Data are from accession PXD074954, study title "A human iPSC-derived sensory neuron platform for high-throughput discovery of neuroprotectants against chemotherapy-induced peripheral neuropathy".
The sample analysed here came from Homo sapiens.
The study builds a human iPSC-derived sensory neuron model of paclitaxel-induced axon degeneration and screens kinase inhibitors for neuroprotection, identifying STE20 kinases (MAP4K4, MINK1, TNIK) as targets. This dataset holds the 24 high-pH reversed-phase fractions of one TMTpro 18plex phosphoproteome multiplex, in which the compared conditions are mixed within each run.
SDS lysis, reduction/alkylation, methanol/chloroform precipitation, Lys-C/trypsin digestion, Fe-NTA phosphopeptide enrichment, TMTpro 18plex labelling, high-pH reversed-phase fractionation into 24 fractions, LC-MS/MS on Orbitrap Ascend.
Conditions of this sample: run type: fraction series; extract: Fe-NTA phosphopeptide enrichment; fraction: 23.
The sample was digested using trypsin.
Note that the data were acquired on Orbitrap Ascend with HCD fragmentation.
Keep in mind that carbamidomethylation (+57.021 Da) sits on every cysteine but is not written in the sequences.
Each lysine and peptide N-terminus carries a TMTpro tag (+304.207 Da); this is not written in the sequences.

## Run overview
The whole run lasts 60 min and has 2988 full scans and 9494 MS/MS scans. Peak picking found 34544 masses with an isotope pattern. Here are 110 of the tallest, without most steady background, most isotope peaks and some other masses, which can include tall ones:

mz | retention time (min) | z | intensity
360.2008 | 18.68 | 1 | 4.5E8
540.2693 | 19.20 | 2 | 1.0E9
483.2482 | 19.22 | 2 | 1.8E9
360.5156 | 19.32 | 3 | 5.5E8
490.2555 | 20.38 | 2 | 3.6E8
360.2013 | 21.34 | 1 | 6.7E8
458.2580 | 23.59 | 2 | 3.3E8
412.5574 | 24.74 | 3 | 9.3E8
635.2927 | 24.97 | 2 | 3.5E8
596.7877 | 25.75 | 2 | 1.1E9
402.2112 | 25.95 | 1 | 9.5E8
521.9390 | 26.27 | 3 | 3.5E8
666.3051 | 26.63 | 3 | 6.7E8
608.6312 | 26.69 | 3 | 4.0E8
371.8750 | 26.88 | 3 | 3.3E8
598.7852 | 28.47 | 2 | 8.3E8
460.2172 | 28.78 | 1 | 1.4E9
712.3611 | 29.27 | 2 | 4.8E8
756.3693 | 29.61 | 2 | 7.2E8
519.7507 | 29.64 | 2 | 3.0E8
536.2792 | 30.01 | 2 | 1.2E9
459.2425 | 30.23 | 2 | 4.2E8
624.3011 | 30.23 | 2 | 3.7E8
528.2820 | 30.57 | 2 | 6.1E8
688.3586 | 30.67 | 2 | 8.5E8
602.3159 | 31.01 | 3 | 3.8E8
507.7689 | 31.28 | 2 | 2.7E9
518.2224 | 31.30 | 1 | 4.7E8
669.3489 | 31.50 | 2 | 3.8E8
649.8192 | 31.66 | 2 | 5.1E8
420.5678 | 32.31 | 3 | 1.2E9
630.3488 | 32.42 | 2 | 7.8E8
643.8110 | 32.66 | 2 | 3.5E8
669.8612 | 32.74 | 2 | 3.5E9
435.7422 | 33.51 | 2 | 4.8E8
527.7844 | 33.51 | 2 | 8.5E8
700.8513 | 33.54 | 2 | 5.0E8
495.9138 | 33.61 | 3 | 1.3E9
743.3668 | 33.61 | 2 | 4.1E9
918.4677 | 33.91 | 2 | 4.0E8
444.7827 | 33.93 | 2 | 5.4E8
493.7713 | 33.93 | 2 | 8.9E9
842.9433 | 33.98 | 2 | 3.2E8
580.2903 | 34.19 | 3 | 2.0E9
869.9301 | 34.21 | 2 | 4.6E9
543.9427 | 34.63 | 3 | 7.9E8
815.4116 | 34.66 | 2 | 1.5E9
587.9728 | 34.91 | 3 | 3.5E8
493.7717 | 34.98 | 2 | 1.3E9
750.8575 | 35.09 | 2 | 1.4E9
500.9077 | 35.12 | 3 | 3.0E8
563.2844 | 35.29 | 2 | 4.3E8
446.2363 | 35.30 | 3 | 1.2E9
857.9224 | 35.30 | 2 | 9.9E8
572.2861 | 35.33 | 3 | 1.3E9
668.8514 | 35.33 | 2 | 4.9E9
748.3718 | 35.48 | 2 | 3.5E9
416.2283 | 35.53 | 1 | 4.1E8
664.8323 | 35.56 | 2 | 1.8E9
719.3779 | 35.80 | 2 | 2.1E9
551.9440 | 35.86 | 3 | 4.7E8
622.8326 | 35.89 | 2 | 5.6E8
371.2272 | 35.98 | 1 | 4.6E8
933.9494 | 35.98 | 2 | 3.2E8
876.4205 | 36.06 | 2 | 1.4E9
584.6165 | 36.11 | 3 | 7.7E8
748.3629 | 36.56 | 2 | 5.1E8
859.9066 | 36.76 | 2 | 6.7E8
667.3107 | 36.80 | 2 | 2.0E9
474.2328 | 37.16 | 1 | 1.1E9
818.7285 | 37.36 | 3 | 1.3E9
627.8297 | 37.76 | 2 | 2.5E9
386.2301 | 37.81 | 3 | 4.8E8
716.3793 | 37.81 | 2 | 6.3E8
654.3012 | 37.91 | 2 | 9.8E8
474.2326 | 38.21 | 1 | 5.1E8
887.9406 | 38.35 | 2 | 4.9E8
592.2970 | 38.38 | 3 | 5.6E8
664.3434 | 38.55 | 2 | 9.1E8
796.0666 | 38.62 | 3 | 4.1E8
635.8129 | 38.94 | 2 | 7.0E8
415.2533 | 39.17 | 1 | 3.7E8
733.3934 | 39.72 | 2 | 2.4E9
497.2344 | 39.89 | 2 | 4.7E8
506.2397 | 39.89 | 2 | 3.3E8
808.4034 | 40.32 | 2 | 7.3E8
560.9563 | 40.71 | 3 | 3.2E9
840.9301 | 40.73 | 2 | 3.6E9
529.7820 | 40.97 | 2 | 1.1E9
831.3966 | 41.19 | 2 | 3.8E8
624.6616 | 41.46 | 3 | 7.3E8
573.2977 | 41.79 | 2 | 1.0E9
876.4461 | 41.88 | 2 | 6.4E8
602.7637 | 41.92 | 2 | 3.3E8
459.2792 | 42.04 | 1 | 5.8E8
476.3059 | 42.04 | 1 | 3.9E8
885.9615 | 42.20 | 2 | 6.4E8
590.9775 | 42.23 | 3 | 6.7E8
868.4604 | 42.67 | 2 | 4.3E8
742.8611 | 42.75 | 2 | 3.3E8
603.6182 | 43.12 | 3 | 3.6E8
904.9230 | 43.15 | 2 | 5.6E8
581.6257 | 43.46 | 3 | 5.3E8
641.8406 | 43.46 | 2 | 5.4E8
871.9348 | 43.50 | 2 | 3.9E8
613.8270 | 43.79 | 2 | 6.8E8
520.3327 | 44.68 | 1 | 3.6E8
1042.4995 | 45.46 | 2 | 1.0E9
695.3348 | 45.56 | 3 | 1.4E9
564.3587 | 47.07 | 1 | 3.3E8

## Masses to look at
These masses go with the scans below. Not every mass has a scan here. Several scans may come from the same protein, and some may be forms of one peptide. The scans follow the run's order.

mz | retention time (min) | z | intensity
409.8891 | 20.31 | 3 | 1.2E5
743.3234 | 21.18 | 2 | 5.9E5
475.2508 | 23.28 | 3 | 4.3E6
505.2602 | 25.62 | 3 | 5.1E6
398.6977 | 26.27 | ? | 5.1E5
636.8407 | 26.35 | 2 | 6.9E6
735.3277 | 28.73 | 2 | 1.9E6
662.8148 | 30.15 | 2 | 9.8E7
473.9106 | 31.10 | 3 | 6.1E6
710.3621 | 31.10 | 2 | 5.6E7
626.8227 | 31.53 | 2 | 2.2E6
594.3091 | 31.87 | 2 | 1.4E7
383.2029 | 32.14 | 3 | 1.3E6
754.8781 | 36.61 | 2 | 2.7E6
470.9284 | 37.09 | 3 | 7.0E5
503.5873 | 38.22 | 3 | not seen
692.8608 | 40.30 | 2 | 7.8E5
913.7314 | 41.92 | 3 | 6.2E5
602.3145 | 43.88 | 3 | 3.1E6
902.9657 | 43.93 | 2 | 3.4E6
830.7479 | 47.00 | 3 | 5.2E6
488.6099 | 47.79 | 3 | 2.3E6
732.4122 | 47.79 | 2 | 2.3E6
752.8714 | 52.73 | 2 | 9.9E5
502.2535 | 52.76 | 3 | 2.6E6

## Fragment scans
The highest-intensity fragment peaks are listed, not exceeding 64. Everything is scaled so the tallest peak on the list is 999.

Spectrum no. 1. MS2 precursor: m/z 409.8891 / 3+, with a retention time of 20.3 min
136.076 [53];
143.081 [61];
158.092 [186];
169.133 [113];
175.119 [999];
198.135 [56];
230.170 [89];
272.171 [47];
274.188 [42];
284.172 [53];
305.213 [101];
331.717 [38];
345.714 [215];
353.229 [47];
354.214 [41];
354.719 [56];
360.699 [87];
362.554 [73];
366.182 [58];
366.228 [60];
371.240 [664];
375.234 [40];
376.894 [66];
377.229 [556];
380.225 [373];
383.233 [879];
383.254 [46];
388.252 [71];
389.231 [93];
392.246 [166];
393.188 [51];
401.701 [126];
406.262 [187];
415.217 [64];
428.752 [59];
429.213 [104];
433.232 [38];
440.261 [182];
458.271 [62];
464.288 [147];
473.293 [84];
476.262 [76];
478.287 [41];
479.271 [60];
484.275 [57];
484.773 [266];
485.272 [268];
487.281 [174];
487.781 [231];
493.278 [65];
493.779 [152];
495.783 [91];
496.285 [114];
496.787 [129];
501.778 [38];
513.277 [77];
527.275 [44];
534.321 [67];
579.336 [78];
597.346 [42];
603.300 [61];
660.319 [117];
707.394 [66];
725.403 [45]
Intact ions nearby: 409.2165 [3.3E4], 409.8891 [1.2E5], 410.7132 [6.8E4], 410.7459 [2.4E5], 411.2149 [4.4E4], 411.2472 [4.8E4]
Assigned peaks: {"y1+": 175.119, "y2+": 274.188, "y3+": 371.240, "b1+": 406.262, "b2+": 534.321, "b3++": 345.714, "b4++": 429.213, "b6++": 527.275, "y1-NH3+": 158.092, "y3-H2O+": 353.229, "y3-NH3+": 354.214, "y4-H3PO4+": 440.261, "b4-H3PO4++": 380.225, "b5-H3PO4++": 428.752, "b6-H3PO4++": 478.287, "parent-H3PO4+++": 377.229, "whole tag": 305.213}
Putative peptide: TQRS(ph)PVR
Reliability: 99%
Runners-up: nothing close
Source protein: Adenomatous polyposis coli protein 2 (APC2, O95996)

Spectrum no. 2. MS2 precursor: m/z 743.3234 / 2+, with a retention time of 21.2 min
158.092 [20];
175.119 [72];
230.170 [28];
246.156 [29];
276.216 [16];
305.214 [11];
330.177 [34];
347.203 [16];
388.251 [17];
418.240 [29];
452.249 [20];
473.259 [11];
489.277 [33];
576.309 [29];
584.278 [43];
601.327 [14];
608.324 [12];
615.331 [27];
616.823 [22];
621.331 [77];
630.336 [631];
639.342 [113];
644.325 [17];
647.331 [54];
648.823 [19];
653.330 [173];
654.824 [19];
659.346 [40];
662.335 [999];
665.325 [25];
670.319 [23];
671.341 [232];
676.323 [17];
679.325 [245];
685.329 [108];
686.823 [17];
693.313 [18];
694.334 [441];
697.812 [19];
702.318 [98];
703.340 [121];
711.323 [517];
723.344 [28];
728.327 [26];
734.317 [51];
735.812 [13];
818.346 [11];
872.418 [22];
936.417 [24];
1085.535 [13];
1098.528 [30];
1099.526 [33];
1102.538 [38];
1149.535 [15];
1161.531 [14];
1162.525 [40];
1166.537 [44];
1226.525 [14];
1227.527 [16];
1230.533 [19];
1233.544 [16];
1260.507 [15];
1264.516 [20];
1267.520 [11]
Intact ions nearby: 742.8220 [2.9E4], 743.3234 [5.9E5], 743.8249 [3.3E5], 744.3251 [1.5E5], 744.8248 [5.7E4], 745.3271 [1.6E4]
Assigned peaks: {"y1+": 175.119, "y2+": 246.156, "y3+": 347.203, "y4+": 418.240, "y5+": 489.277, "y6+": 576.309, "y7+": 723.344, "b1+": 452.249, "y1-NH3+": 158.092, "y3-NH3+": 330.177, "y7-CH4SO+": 659.346, "y10-H3PO4+": 936.417, "b4-H3PO4+": 665.325, "parent-H3PO4++": 694.334, "parent-CH4SO++": 711.323, "parent-H2O++": 734.317, "whole tag": 305.214}
Putative peptide: M(ox)GSS(ph)M(ox)SAATAR
Reliability: 55%
Runners-up: M(ox)GS(ph)SM(ox)SAATAR (45%)
Same sequence; the site is what is uncertain.
Source protein: Serine/threonine-protein kinase 32C (STK32C, Q86UX6)

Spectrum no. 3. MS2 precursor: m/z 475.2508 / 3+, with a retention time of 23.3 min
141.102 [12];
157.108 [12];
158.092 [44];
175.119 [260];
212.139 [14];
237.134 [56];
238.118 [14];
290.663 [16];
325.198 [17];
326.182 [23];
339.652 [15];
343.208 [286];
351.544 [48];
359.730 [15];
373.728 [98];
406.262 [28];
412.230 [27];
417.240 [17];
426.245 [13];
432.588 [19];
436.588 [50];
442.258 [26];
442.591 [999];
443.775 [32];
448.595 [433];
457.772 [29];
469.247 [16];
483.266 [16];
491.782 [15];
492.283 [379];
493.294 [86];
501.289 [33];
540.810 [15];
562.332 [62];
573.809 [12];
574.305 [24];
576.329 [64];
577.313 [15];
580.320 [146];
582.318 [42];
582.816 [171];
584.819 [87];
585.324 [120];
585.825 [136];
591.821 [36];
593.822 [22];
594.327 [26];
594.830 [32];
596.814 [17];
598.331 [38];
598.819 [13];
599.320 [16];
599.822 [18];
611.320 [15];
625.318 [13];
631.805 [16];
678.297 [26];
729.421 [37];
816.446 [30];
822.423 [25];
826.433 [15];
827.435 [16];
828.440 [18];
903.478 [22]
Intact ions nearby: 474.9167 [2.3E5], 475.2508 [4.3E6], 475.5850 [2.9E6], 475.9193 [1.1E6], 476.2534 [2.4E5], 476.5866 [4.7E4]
Assigned peaks: {"y1+": 175.119, "y3+": 343.208, "y6+": 678.297, "y6++": 339.652, "b1+": 406.262, "b2+": 493.294, "b4++": 373.728, "b6++": 457.772, "b9++": 625.318, "y1-H2O+": 157.108, "y1-NH3+": 158.092, "y3-H2O+": 325.198, "y3-NH3+": 326.182, "y4-H3PO4+": 412.230, "y5-H3PO4+": 483.266, "y6-H3PO4+": 580.320, "y6-H3PO4++": 290.663, "y8-H3PO4++": 417.240, "b4-NH3+": 729.421, "b7-H3PO4++": 492.283, "b8-H3PO4++": 540.810, "b9-H3PO4++": 576.329, "parent-H3PO4+++": 442.591, "parent-H2O+++": 469.247}
Putative peptide: TSPRPAS(ph)PAR
Reliability: 99%
Runners-up: nothing close
Source protein: Histone-lysine N-methyltransferase SETD1A (SETD1A, O15047)

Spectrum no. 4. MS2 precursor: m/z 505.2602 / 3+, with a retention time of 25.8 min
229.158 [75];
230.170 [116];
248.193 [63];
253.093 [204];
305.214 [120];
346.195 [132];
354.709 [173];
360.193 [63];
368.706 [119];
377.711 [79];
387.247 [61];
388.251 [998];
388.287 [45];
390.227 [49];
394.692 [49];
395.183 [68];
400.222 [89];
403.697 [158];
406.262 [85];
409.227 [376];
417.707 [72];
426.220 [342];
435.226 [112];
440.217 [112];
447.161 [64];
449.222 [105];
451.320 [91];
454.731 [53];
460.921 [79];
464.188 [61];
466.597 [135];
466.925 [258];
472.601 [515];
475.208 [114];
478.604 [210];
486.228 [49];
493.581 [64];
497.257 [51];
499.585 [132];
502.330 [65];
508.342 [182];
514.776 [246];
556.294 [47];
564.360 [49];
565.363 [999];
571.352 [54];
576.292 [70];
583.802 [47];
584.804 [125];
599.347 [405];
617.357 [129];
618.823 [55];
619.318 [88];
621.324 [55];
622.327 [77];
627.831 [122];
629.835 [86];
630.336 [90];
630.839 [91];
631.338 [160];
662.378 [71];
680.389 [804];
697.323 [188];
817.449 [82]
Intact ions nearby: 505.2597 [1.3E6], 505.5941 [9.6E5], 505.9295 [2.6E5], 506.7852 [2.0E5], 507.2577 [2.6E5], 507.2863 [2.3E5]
Assigned peaks: {"y1+": 451.320, "y2+": 508.342, "y3+": 565.363, "y4+": 680.389, "y5+": 817.449, "y5++": 409.227, "y7++": 514.776, "b1+": 486.228, "b3+": 697.323, "b5++": 475.208, "y4-H2O+": 662.378, "y5-H2O++": 400.222, "b3-H3PO4+": 599.347, "b4-H3PO4++": 368.706, "b5-H3PO4++": 426.220, "b6-H3PO4++": 454.731, "parent-H3PO4+++": 472.601, "parent-NH3+++": 499.585, "int HD": 253.093, "int PNHD": 464.188, "whole tag": 305.214}
Putative peptide: T(ph)PNHDGGK
Reliability: 99%
Runners-up: nothing close
Source protein: Neural cell adhesion molecule 1 (NCAM1, P13591)

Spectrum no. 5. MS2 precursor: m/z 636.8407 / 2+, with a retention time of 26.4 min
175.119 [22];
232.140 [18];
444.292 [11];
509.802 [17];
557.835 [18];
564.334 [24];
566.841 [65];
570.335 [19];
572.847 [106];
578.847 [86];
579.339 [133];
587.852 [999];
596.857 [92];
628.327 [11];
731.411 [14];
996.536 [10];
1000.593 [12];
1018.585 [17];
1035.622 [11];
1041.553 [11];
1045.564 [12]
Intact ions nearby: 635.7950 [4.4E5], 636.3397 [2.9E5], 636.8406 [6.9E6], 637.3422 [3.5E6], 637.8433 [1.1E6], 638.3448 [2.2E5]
Assigned peaks: {"y1+": 175.119, "y2+": 232.140, "y4+": 444.292, "b6+": 1041.553, "b4-H3PO4+": 731.411, "b7-H3PO4+": 1000.593, "parent-H3PO4++": 587.852, "parent-NH3++": 628.327}
Putative peptide: RNSS(ph)IVGR
Reliability: 55%
Runners-up: RNS(ph)SIVGR (35%)
Same sequence; the site is what is uncertain.
Source protein: Dedicator of cytokinesis protein 7 (DOCK7, Q96N67)

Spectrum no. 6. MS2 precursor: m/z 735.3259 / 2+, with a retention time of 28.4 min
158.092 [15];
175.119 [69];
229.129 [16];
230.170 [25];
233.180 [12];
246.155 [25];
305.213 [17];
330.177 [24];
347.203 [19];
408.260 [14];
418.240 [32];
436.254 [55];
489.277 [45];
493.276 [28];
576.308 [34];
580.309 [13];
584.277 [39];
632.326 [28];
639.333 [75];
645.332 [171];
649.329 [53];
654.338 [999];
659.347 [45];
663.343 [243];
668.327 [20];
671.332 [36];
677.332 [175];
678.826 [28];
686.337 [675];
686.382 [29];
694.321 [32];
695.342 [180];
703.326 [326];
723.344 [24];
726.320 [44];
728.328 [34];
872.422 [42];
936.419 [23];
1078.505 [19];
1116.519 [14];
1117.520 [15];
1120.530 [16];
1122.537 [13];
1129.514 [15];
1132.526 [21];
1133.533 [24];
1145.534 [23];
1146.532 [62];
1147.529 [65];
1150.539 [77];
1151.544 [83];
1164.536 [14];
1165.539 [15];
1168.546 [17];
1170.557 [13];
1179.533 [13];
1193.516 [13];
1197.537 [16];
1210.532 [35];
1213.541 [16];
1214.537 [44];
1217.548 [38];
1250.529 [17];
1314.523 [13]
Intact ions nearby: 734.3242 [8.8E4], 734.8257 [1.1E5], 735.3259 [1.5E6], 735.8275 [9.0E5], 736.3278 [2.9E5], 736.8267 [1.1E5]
Assigned peaks: {"y1+": 175.119, "y2+": 246.155, "y3+": 347.203, "y4+": 418.240, "y5+": 489.277, "y6+": 576.308, "y7+": 723.344, "b1+": 436.254, "b2+": 493.276, "b3+": 580.309, "y1-NH3+": 158.092, "y2-NH3+": 229.129, "y3-NH3+": 330.177, "y7-CH4SO+": 659.347, "y10-H3PO4+": 936.419, "b4-H3PO4+": 649.329, "a1+": 408.260, "parent-H3PO4++": 686.337, "parent-CH4SO++": 703.326, "parent-H2O++": 726.320, "whole tag": 305.213}
Putative peptide: MGSS(ph)M(ox)SAATAR
Reliability: 95%
Runners-up: nothing close
Source protein: Serine/threonine-protein kinase 32C (STK32C, Q86UX6)

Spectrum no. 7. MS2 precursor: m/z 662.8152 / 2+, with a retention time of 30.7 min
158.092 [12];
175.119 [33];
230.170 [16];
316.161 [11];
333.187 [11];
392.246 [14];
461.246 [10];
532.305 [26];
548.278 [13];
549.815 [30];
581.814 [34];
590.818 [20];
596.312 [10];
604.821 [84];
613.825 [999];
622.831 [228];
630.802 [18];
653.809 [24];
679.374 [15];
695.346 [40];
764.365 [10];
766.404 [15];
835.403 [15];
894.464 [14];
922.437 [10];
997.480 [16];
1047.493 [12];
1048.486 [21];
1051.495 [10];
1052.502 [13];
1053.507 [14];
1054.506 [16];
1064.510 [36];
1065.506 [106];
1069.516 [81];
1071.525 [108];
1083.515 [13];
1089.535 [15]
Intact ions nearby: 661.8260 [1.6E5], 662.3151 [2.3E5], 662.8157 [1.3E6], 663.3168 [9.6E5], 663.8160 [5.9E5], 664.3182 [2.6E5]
Assigned peaks: {"y1+": 175.119, "y3+": 333.187, "y4+": 461.246, "y5+": 548.278, "y6+": 695.346, "b1+": 392.246, "y1-NH3+": 158.092, "y3-NH3+": 316.161, "y7-H3PO4+": 764.365, "y8-H3PO4+": 835.403, "b3-H3PO4+": 532.305, "b4-H3PO4+": 679.374, "b5-H3PO4+": 766.404, "b6-H3PO4+": 894.464, "parent-H3PO4++": 613.825, "parent-H2O++": 653.809}
Putative peptide: SAS(ph)FSQGTR
Reliability: 98%
Runners-up: nothing close
Source protein: GRB2-associated-binding protein 2 (GAB2, Q9UQC2)

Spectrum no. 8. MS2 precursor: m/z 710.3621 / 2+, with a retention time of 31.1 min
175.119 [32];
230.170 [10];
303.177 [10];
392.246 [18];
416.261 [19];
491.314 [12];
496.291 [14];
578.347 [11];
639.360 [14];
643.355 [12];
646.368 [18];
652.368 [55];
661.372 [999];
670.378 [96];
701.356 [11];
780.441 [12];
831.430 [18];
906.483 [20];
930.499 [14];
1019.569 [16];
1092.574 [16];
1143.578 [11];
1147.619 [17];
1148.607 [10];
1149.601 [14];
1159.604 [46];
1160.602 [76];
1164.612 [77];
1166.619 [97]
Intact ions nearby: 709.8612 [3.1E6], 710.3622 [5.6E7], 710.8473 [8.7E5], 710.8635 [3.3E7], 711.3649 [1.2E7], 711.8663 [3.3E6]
Assigned peaks: {"y1+": 175.119, "y2+": 303.177, "y3+": 416.261, "b1+": 392.246, "b2+": 491.314, "b3+": 578.347, "b5+": 780.441, "y6-H3PO4+": 643.355, "y8-H3PO4+": 831.430, "y9-H3PO4+": 930.499, "b7-H3PO4+": 906.483, "b8-H3PO4+": 1019.569, "b9-H3PO4+": 1147.619, "parent-H3PO4++": 661.372, "parent-H2O++": 701.356}
Putative peptide: SVSTTGS(ph)LQR
Reliability: 95%
Runners-up: nothing close
Source protein: CLIP-associating protein 1 (CLASP1, Q7Z460)

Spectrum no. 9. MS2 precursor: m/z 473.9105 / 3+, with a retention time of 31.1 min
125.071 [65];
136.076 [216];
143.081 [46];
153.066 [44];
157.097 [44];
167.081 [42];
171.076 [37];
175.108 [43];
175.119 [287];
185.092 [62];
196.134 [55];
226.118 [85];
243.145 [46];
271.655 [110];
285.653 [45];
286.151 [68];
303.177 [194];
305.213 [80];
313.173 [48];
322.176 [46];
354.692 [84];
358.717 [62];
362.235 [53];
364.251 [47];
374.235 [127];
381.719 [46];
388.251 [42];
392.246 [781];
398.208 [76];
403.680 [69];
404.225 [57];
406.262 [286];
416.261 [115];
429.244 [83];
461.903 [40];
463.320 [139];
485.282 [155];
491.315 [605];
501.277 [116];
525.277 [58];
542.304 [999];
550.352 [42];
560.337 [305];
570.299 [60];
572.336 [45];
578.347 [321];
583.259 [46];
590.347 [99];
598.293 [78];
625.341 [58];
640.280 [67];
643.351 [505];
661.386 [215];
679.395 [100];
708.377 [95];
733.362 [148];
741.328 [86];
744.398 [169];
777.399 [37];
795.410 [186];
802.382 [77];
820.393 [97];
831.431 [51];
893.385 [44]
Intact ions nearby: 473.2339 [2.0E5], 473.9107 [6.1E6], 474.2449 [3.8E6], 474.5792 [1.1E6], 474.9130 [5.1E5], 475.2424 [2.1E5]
Same neutral mass as scan 8, in a different charge state and at about the same time. Recurring here: scan 8's b1+, b2+, b3+, y1+, y2+ and y3+.
Assigned peaks: {"y1+": 175.119, "y2+": 303.177, "y3+": 416.261, "y4+": 583.259, "y5+": 640.280, "y6+": 741.328, "b1+": 392.246, "b2+": 491.315, "b3+": 578.347, "b4+": 679.395, "y2-NH3+": 286.151, "y4-H3PO4+": 485.282, "y4-H3PO4++": 243.145, "y5-H3PO4+": 542.304, "y5-H3PO4++": 271.655, "y6-H3PO4+": 643.351, "y6-H3PO4++": 322.176, "y7-H3PO4+": 744.398, "y8-H3PO4+": 831.431, "b3-H2O+": 560.337, "b4-H2O+": 661.386, "a1+": 364.251, "a2+": 463.320, "a3+": 550.352, "whole tag": 305.213}
Putative peptide: SVSTTGS(ph)LQR
Reliability: 99%
Runners-up: nothing close
Source protein: CLIP-associating protein 1 (CLASP1, Q7Z460)

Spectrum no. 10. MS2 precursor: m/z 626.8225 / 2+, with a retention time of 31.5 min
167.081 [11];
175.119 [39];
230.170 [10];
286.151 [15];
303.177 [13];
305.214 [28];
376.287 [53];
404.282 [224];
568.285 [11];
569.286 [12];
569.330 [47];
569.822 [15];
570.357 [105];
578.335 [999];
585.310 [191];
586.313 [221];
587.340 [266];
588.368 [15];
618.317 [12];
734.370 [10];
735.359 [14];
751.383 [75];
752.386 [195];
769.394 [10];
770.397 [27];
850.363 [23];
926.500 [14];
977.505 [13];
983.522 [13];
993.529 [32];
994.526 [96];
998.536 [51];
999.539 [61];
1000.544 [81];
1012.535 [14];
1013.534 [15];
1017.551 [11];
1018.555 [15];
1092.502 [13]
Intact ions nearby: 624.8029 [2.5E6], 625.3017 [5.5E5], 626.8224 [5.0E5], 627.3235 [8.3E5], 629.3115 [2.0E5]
Assigned peaks: {"y1+": 175.119, "y2+": 303.177, "y5+": 585.310, "b1+": 404.282, "y2-NH3+": 286.151, "y5-NH3+": 568.285, "y7-H3PO4+": 751.383, "b3-H3PO4+": 570.357, "a1+": 376.287, "parent-NH3++": 618.317, "whole tag": 305.214}
Putative peptide: VPS(ph)PGQQR
Reliability: 99%
Runners-up: nothing close
Source protein: Adenomatous polyposis coli protein 2 (APC2, O95996)

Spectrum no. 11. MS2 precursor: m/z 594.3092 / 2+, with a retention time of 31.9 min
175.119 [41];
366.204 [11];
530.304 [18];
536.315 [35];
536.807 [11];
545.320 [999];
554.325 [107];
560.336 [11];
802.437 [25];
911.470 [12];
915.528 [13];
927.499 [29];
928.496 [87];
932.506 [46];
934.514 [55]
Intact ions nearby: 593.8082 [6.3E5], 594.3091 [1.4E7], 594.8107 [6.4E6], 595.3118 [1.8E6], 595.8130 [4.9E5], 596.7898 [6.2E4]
Assigned peaks: {"y1+": 175.119, "y5+": 530.304, "b3-H3PO4+": 560.336, "b6-H3PO4+": 802.437, "b7-H3PO4+": 915.528, "parent-H3PO4++": 545.320}
Putative peptide: S(ph)VSNGALR
Reliability: 50%
Runners-up: SVS(ph)NGALR (40%)
Same sequence; the site is what is uncertain.
Source protein: Tyrosine-protein phosphatase non-receptor type 14 (PTPN14, Q15678)

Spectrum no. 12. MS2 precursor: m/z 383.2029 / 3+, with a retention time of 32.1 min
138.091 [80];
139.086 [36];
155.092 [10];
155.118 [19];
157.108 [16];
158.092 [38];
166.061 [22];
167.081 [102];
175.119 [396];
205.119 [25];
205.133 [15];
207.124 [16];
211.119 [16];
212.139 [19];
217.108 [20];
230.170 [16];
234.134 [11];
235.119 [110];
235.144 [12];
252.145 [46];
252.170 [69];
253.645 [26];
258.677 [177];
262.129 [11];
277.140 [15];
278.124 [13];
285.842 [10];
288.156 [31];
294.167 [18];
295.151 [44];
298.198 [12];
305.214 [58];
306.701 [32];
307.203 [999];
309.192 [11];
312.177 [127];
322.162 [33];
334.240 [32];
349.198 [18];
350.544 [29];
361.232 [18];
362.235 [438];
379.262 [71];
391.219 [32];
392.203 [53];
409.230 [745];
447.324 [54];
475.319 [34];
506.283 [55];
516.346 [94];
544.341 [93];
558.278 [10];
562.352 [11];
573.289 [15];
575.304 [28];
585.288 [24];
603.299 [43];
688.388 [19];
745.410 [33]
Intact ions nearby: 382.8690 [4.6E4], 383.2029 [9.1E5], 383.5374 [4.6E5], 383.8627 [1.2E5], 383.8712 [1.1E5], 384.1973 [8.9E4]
Assigned peaks: {"y1+": 175.119, "y2+": 312.177, "y3+": 409.230, "y3++": 205.119, "y4+": 506.283, "y4++": 253.645, "b1+": 362.235, "b2+": 475.319, "y1-H2O+": 157.108, "y1-NH3+": 158.092, "y2-H2O+": 294.167, "y2-NH3+": 295.151, "y3-H2O+": 391.219, "y3-NH3+": 392.203, "y5-H3PO4+": 575.304, "y5-H3PO4++": 288.156, "y6-H3PO4+": 688.388, "b3-H3PO4+": 544.341, "a1+": 334.240, "a2+": 447.324, "parent-H3PO4+++": 350.544, "int PH-CO": 207.124, "int PH": 235.119, "whole tag": 305.214}
Putative peptide: GIS(ph)PPHR
Reliability: 99%
Runners-up: nothing close
Source protein: Isoform PML-2 of Protein PML (PML, P29590-8) (or a close relative)

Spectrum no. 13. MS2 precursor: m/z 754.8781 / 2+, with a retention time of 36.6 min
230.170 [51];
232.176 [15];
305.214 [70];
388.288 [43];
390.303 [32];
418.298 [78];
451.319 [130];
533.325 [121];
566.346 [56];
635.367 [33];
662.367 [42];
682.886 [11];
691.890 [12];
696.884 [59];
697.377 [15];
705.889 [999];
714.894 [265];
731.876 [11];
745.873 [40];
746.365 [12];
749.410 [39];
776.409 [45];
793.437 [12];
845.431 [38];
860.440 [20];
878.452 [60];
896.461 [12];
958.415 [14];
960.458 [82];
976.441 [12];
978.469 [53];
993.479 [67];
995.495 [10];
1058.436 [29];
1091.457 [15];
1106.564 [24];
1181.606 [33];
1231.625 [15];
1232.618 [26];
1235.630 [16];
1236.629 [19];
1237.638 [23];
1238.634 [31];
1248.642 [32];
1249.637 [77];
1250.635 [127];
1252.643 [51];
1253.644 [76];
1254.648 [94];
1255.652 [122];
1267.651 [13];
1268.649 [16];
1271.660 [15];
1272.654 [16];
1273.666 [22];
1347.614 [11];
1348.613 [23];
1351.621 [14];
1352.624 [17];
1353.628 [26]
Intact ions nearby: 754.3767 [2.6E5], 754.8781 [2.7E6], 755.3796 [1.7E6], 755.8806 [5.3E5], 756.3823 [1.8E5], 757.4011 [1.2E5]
Assigned peaks: {"y1+": 451.319, "y2+": 566.346, "y6+": 1091.457, "b1+": 418.298, "b2+": 533.325, "b3+": 662.367, "b4+": 776.409, "b6+": 1058.436, "y3-H3PO4+": 635.367, "y4-H3PO4+": 749.410, "y5-H3PO4+": 878.452, "y5-H2O+": 958.415, "y6-H3PO4+": 993.479, "b5-H3PO4+": 845.431, "b6-H3PO4+": 960.458, "a1+": 390.303, "parent-H3PO4++": 705.889, "parent-H2O++": 745.873, "parent-NH3++": 746.365, "whole tag": 305.214}
Putative peptide: IDENS(ph)DK
Reliability: 99%
Runners-up: nothing close
Source protein: Formin-binding protein 4 (FNBP4, Q8N3X1)

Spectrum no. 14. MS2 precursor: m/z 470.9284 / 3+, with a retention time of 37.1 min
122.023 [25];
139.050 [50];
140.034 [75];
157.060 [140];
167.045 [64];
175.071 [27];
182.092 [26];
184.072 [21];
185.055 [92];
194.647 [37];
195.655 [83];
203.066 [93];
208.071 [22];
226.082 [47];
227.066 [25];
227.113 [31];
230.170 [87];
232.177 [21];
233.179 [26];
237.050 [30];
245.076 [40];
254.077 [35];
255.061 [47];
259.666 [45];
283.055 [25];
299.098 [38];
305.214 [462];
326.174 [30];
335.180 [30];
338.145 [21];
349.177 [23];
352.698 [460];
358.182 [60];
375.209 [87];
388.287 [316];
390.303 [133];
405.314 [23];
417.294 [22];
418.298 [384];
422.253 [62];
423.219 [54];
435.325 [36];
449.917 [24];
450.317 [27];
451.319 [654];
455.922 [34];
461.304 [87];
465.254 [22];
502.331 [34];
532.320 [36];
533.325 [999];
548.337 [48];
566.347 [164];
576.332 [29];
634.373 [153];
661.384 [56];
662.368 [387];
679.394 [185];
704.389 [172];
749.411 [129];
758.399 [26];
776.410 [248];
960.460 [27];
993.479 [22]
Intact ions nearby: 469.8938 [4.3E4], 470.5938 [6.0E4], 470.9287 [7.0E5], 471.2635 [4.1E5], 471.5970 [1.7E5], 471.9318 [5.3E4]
Relative to scan 13, this peptide measures about 97.98 Da lighter. Recurring here: that scan's b1+, b2+, b3+, b4+, y1+ and y2+. Shifted by that mass: that scan's b6+ to 960.460, y6+ to 993.479.
Assigned peaks: {"y1+": 451.319, "y2+": 566.347, "y4+": 749.411, "y4++": 375.209, "y6+": 993.479, "b1+": 418.298, "b2+": 533.325, "b3+": 662.368, "b4+": 776.410, "b6+": 960.460, "y2-H2O+": 548.337, "b4-H2O+": 758.399, "a1+": 390.303, "a3+": 634.373, "parent-NH3+++": 465.254, "int S(-h2o)D-CO": 157.060, "int S(-h2o)D-H2O": 167.045, "int NS(-h2o)": 184.072, "int S(-h2o)D": 185.055, "int DE-H2O": 227.066, "int DE": 245.076, "int NS(-h2o)D": 299.098, "whole tag": 305.214}
Putative peptide: IDENS(-h2o)DK
Reliability: 90%
Runners-up: nothing close
Source protein: Formin-binding protein 4 (FNBP4, Q8N3X1)

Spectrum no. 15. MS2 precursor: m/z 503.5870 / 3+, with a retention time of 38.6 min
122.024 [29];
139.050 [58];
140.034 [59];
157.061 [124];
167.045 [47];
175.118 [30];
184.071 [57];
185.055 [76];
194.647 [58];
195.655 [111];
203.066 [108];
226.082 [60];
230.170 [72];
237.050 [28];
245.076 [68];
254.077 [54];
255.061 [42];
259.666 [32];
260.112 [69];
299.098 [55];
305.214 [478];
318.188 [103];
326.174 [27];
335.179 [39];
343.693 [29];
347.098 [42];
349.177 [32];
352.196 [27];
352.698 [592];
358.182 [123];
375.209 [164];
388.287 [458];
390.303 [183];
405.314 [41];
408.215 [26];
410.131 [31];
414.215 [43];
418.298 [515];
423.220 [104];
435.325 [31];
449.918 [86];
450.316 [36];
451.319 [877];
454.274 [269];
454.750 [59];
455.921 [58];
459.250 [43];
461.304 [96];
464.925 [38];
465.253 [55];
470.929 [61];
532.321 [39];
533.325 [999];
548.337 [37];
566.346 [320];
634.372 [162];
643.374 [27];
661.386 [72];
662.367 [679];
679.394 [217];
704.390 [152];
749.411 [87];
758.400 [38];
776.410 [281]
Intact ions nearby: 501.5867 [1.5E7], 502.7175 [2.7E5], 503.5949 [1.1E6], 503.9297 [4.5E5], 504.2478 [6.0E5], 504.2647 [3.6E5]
Same neutral mass as scan 13, in a different charge state, but 2 min later. Recurring here: scan 13's b1+, b2+, b3+, b4+, y1+ and y2+.
Assigned peaks: {"y1+": 451.319, "y2+": 566.346, "b1+": 418.298, "b2+": 533.325, "b3+": 662.367, "b4+": 776.410, "y2-H2O+": 548.337, "y3-H3PO4++": 318.188, "y4-H3PO4+": 749.411, "y4-H3PO4++": 375.209, "b4-H2O+": 758.400, "a1+": 390.303, "a3+": 634.372, "parent-H3PO4+++": 470.929, "int DE": 245.076, "whole tag": 305.214}
Putative peptide: IDENS(ph)DK
Reliability: 99%
Runners-up: nothing close
Source protein: Formin-binding protein 4 (FNBP4, Q8N3X1)

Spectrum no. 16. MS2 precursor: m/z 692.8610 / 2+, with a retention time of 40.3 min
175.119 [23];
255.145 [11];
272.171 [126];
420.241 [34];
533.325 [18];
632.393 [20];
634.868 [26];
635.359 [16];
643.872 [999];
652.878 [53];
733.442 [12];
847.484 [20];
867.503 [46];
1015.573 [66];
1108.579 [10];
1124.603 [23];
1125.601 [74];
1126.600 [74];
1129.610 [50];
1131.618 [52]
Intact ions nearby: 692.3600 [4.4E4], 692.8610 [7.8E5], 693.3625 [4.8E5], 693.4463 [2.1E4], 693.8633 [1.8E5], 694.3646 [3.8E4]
Assigned peaks: {"y1+": 175.119, "y2+": 272.171, "b1+": 420.241, "b2+": 533.325, "b3+": 632.393, "b4+": 733.442, "b5+": 847.484, "y2-NH3+": 255.145, "y8-H3PO4+": 867.503, "b7-H3PO4+": 1015.573, "parent-H3PO4++": 643.872}
Putative peptide: DIVTNVS(ph)PR
Reliability: 99%
Runners-up: nothing close
Source protein: Dihydropyrimidine dehydrogenase [NADP(+)] (DPYD, Q12882)

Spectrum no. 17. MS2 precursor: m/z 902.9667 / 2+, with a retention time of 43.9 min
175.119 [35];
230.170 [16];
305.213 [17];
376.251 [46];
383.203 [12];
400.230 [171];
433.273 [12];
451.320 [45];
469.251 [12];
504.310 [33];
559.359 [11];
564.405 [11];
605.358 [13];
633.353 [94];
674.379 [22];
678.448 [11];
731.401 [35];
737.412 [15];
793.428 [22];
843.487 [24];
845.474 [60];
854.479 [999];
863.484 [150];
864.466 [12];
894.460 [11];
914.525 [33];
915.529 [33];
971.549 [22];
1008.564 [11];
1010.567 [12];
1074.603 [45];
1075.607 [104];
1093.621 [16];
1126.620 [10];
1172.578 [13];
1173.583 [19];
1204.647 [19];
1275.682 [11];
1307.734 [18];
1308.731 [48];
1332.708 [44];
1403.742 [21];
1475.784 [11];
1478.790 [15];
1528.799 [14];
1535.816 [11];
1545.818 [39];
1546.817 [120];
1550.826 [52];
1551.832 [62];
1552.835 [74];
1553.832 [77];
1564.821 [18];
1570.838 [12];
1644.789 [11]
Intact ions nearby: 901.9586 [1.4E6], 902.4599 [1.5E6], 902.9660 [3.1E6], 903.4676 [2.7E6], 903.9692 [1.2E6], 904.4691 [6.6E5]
Assigned peaks: {"y1+": 175.119, "y4+": 400.230, "y12+": 1172.578, "b1+": 376.251, "b2+": 433.273, "b3+": 504.310, "b4+": 633.353, "b6+": 843.487, "b7+": 914.525, "b8+": 971.549, "y4-NH3+": 383.203, "y5-H3PO4+": 469.251, "y9-H3PO4+": 793.428, "y10-H3PO4+": 864.466, "y12-H3PO4+": 1074.603, "b12-H3PO4+": 1307.734, "a4+": 605.358, "parent-NH3++": 894.460, "whole tag": 305.213, "b7+ 13C": 915.529}
Putative peptide: AGAEPLAGPGIS(ph)PGAR
Reliability: 99%
Runners-up: nothing close
Source protein: Adenomatous polyposis coli protein 2 (APC2, O95996)

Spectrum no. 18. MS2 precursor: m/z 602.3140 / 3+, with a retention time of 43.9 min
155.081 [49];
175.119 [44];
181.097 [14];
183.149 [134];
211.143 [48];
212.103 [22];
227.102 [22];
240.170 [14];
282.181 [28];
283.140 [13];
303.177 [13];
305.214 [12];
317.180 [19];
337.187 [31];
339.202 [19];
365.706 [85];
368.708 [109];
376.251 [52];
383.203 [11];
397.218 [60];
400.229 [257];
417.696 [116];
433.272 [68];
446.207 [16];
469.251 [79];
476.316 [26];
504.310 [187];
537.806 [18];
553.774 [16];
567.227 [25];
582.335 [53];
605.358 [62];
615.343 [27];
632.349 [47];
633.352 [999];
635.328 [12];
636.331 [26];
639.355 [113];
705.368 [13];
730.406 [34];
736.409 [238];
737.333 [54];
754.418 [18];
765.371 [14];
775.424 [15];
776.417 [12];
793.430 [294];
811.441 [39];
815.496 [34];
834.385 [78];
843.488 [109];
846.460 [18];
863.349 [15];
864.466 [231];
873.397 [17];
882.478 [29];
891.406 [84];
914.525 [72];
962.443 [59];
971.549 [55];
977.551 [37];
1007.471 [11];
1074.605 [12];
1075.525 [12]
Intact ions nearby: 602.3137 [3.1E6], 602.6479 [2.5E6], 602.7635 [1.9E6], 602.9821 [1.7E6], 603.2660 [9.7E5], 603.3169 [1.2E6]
The same neutral mass as scan 17, in a different charge state and at about the same time. Recurring here: that scan's b2+, b3+, b4+, b6+, b7+, b8+, y1+ and y4+.
Assigned peaks: {"y1+": 175.119, "y3+": 303.177, "y4+": 400.229, "y5+": 567.227, "y7+": 737.333, "y8+": 834.385, "y8++": 417.696, "y9+": 891.406, "y9++": 446.207, "y10+": 962.443, "y11+": 1075.525, "b1+": 376.251, "b2+": 433.272, "b3+": 504.310, "b4+": 633.352, "b5+": 730.406, "b6+": 843.488, "b7+": 914.525, "b8+": 971.549, "y4-NH3+": 383.203, "y5-H3PO4+": 469.251, "y6-H3PO4+": 582.335, "y7-H3PO4+": 639.355, "y8-H3PO4+": 736.409, "y8-H3PO4++": 368.708, "y9-H3PO4+": 793.430, "y9-H2O+": 873.397, "y9-H3PO4++": 397.218, "y10-H3PO4+": 864.466, "y11-H3PO4+": 977.551, "y12-H3PO4+": 1074.605, "y12-H3PO4++": 537.806, "b4-H2O+": 615.343, "a3+": 476.316, "a4+": 605.358, "a6+": 815.496, "int GP": 155.081, "int PL-CO": 183.149, "int PL": 211.143, "int GPG": 212.103, "int EP": 227.102, "int PLA": 282.181, "int AGPG": 283.140, "int PLAG": 339.202, "whole tag": 305.214}
Putative peptide: AGAEPLAGPGIS(ph)PGAR
Reliability: 99%
Runners-up: nothing close
Source protein: Adenomatous polyposis coli protein 2 (APC2, O95996)

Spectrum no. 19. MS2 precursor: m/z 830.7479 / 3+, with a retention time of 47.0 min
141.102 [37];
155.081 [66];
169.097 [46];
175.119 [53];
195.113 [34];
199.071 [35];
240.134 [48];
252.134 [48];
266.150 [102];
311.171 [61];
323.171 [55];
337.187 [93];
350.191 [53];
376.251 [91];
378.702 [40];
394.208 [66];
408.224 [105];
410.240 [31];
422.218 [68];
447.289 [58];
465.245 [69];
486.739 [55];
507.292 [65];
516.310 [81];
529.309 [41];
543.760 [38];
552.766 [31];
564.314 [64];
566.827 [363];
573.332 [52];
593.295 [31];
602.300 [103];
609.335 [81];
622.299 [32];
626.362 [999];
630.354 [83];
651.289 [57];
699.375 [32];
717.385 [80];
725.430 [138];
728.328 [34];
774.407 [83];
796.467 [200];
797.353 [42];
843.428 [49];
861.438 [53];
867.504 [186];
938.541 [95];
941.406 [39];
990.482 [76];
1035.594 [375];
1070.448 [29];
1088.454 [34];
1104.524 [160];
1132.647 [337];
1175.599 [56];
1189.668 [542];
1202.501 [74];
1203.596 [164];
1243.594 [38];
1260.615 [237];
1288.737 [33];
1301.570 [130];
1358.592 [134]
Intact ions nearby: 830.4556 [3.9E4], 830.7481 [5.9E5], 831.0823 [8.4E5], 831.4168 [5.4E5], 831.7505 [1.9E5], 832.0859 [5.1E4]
Assigned peaks: {"y1+": 175.119, "y5+": 529.309, "y6+": 626.362, "y7+": 725.430, "y8+": 796.467, "y9+": 867.504, "y10+": 938.541, "y11+": 1035.594, "y12+": 1132.647, "y12++": 566.827, "y13+": 1189.668, "y14+": 1288.737, "b1+": 376.251, "b2+": 447.289, "b5+": 728.328, "b9+": 1088.454, "b10+": 1202.501, "b11+": 1301.570, "b12+": 1358.592, "y6-NH3+": 609.335, "b3-H3PO4+": 516.310, "b4-H3PO4+": 573.332, "b5-H3PO4+": 630.354, "b6-H3PO4+": 717.385, "b6-H2O+": 797.353, "b7-H3PO4+": 774.407, "b8-H3PO4+": 861.438, "b8-H2O+": 941.406, "b9-H3PO4+": 990.482, "b9-H2O+": 1070.448, "b10-H3PO4+": 1104.524, "b11-H3PO4+": 1203.596, "b12-H3PO4+": 1260.615, "int PA-CO": 141.102, "int GP": 155.081, "int PA": 169.097, "int PP": 195.113, "int PAA": 240.134, "int GPP": 252.134, "int PPA": 266.150, "int PAAA": 311.171, "int GPPA": 323.171, "int PPAA": 337.187, "int PPAAA": 408.224, "int PAAAV": 410.240, "int PPAAAV": 507.292}
Putative peptide: AAS(ph)GGSGSENVGPPAAAVPGPLSR
Reliability: 99%
Runners-up: nothing close
Source protein: Isoform 2 of Serine/threonine-protein kinase TAO2 (TAOK2, Q9UL54-2)

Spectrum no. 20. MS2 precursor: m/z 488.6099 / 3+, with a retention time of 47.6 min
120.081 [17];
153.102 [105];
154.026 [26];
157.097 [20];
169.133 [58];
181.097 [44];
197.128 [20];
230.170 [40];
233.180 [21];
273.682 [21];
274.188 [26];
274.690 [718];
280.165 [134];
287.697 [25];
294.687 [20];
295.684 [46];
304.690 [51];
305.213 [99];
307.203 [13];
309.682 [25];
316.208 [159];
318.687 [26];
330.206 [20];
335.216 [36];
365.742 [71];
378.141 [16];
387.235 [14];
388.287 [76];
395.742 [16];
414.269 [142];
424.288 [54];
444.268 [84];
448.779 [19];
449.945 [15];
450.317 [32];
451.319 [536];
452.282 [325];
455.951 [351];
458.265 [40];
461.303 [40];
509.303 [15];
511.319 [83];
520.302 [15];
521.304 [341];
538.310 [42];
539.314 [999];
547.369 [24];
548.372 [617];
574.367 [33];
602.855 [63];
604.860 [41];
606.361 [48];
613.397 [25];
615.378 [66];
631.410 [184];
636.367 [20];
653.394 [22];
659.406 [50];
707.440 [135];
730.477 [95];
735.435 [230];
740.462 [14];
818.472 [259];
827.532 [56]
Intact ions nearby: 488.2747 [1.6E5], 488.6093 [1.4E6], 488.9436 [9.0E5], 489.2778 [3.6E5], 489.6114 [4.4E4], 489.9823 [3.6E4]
Assigned peaks: {"y1+": 451.319, "y2+": 548.372, "y2++": 274.690, "b1+": 452.282, "b2+": 539.314, "b3+": 636.367, "b4+": 735.435, "y3-H3PO4+": 631.410, "y3-H3PO4++": 316.208, "y4-H3PO4+": 730.477, "y4-H3PO4++": 365.742, "y5-H3PO4+": 827.532, "y5-H3PO4++": 414.269, "b2-H2O+": 521.304, "b5-H3PO4+": 818.472, "a1+": 424.288, "a2+": 511.319, "a4+": 707.440, "parent-H3PO4+++": 455.951, "int PV-CO": 169.133, "int PV": 197.128, "int PVT(ph)": 378.141, "immonium F": 120.081, "whole tag": 305.213}
Putative peptide: FSPVT(ph)PK
Reliability: 99%
Runners-up: nothing close
Source protein: Zyxin (ZYX, Q15942)

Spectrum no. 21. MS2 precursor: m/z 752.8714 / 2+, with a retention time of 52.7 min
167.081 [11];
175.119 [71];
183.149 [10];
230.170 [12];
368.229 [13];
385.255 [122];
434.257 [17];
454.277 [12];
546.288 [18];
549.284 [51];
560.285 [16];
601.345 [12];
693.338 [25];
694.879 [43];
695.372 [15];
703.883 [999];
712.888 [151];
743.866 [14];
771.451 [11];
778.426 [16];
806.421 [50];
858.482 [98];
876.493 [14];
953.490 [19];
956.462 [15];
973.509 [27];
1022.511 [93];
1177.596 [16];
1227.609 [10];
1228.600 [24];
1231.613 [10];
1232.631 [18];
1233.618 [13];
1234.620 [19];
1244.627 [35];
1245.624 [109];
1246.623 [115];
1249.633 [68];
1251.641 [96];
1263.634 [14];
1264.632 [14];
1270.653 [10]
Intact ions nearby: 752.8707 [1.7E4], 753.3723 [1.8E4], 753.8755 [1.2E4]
Assigned peaks: {"y1+": 175.119, "y3+": 385.255, "y8+": 956.462, "b1+": 434.257, "b2+": 549.284, "b4+": 693.338, "b5+": 806.421, "b6+": 953.490, "y3-NH3+": 368.229, "y4-H3PO4+": 454.277, "y5-H3PO4+": 601.345, "y7-H3PO4+": 771.451, "y8-H3PO4+": 858.482, "y9-H3PO4+": 973.509, "b7-H3PO4+": 1022.511, "a5+": 778.426, "parent-H3PO4++": 703.883, "parent-H2O++": 743.866}
Putative peptide: EDSGLFS(ph)PIR
Reliability: 99%
Runners-up: nothing close
Source protein: A-kinase anchor protein 11 (AKAP11, Q9UKA4)

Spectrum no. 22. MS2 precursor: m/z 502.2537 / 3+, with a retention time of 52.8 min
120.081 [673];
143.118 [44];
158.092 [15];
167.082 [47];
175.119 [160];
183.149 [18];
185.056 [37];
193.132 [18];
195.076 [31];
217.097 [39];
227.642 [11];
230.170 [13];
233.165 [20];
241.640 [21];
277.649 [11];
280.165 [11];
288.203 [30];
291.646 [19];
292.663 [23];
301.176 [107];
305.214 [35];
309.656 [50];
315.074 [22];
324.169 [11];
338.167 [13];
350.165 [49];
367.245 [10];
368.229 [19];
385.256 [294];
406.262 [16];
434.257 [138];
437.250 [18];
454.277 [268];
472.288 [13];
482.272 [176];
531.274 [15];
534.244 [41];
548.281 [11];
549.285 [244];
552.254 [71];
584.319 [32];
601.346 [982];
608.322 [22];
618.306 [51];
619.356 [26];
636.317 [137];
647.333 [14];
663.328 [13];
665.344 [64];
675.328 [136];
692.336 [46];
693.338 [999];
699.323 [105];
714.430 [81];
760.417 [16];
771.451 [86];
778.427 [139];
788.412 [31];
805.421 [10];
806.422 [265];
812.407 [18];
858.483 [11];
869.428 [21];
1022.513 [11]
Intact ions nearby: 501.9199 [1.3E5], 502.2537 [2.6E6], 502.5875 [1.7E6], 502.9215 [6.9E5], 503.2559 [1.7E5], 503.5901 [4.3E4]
The same neutral mass as scan 21, in a different charge state and at about the same time. Shared peaks include scan 21's b1+, b2+, b4+, b5+, y1+ and y3+.
Assigned peaks: {"y1+": 175.119, "y2+": 288.203, "y3+": 385.256, "y3++": 193.132, "y4+": 552.254, "y5+": 699.323, "y5++": 350.165, "y6+": 812.407, "y7+": 869.428, "b1+": 434.257, "b2+": 549.285, "b3+": 636.317, "b4+": 693.338, "b5+": 806.422, "y1-NH3+": 158.092, "y3-H2O+": 367.245, "y3-NH3+": 368.229, "y4-H3PO4+": 454.277, "y4-H2O+": 534.244, "y4-H3PO4++": 227.642, "y5-H3PO4+": 601.346, "y5-H3PO4++": 301.176, "y6-H3PO4+": 714.430, "y7-H3PO4+": 771.451, "y8-H3PO4+": 858.483, "b2-H2O+": 531.274, "b3-H2O+": 618.306, "b4-H2O+": 675.328, "b5-H2O+": 788.412, "b7-H3PO4+": 1022.513, "a1+": 406.262, "a3+": 608.322, "a4+": 665.344, "a5+": 778.427, "int FS(ph)": 315.074, "immonium F": 120.081, "whole tag": 305.214}
Putative peptide: EDSGLFS(ph)PIR
Reliability: 90%
Runners-up: nothing close
Source protein: A-kinase anchor protein 11 (AKAP11, Q9UKA4)

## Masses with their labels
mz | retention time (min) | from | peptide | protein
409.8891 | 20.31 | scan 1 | TQRS(ph)PVR | APC2
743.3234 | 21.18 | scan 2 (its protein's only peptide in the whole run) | M(ox)GSS(ph)M(ox)SAATAR (site uncertain) | STK32C (rests on one peptide)
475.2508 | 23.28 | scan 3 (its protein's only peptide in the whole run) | TSPRPAS(ph)PAR | SETD1A (rests on one peptide)
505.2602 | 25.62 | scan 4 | T(ph)PNHDGGK | NCAM1
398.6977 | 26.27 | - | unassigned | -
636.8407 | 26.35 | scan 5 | RNSS(ph)IVGR (site uncertain) | DOCK7
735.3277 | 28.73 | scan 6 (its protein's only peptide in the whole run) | MGSS(ph)M(ox)SAATAR | STK32C (rests on one peptide)
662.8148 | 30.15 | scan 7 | SAS(ph)FSQGTR | GAB2
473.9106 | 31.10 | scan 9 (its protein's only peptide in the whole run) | SVSTTGS(ph)LQR | CLASP1 (rests on one peptide)
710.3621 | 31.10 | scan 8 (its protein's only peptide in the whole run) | SVSTTGS(ph)LQR | CLASP1 (rests on one peptide)
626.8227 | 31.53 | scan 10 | VPS(ph)PGQQR | APC2
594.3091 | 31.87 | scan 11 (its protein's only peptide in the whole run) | S(ph)VSNGALR (site uncertain) | PTPN14 (rests on one peptide)
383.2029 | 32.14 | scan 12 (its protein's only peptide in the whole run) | GIS(ph)PPHR | PML (or a close relative) (rests on one peptide)
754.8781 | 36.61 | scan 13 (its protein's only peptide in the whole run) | IDENS(ph)DK | FNBP4 (rests on one peptide)
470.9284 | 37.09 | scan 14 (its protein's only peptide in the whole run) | IDENS(-h2o)DK | FNBP4 (rests on one peptide)
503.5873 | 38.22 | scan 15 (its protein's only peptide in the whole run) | IDENS(ph)DK | FNBP4 (rests on one peptide)
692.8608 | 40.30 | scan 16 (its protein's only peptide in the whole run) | DIVTNVS(ph)PR | DPYD (rests on one peptide)
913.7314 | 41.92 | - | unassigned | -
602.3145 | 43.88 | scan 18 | AGAEPLAGPGIS(ph)PGAR | APC2
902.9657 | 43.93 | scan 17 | AGAEPLAGPGIS(ph)PGAR | APC2
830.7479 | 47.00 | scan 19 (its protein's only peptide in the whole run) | AAS(ph)GGSGSENVGPPAAAVPGPLSR | TAOK2 (rests on one peptide)
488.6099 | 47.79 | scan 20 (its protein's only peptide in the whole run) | FSPVT(ph)PK | ZYX (rests on one peptide)
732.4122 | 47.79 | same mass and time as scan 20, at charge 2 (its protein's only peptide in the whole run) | FSPVT(ph)PK | ZYX (rests on one peptide)
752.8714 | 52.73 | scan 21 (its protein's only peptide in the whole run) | EDSGLFS(ph)PIR | AKAP11 (rests on one peptide)
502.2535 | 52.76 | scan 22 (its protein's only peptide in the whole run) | EDSGLFS(ph)PIR | AKAP11 (rests on one peptide)

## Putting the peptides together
- Scans 1, 10, 17 and 18: 3 peptides of Adenomatous polyposis coli protein 2 (APC2, O95996). These scans cover residues 1011-1026, 1832-1839 and 1923-1929 of its 2303 residues.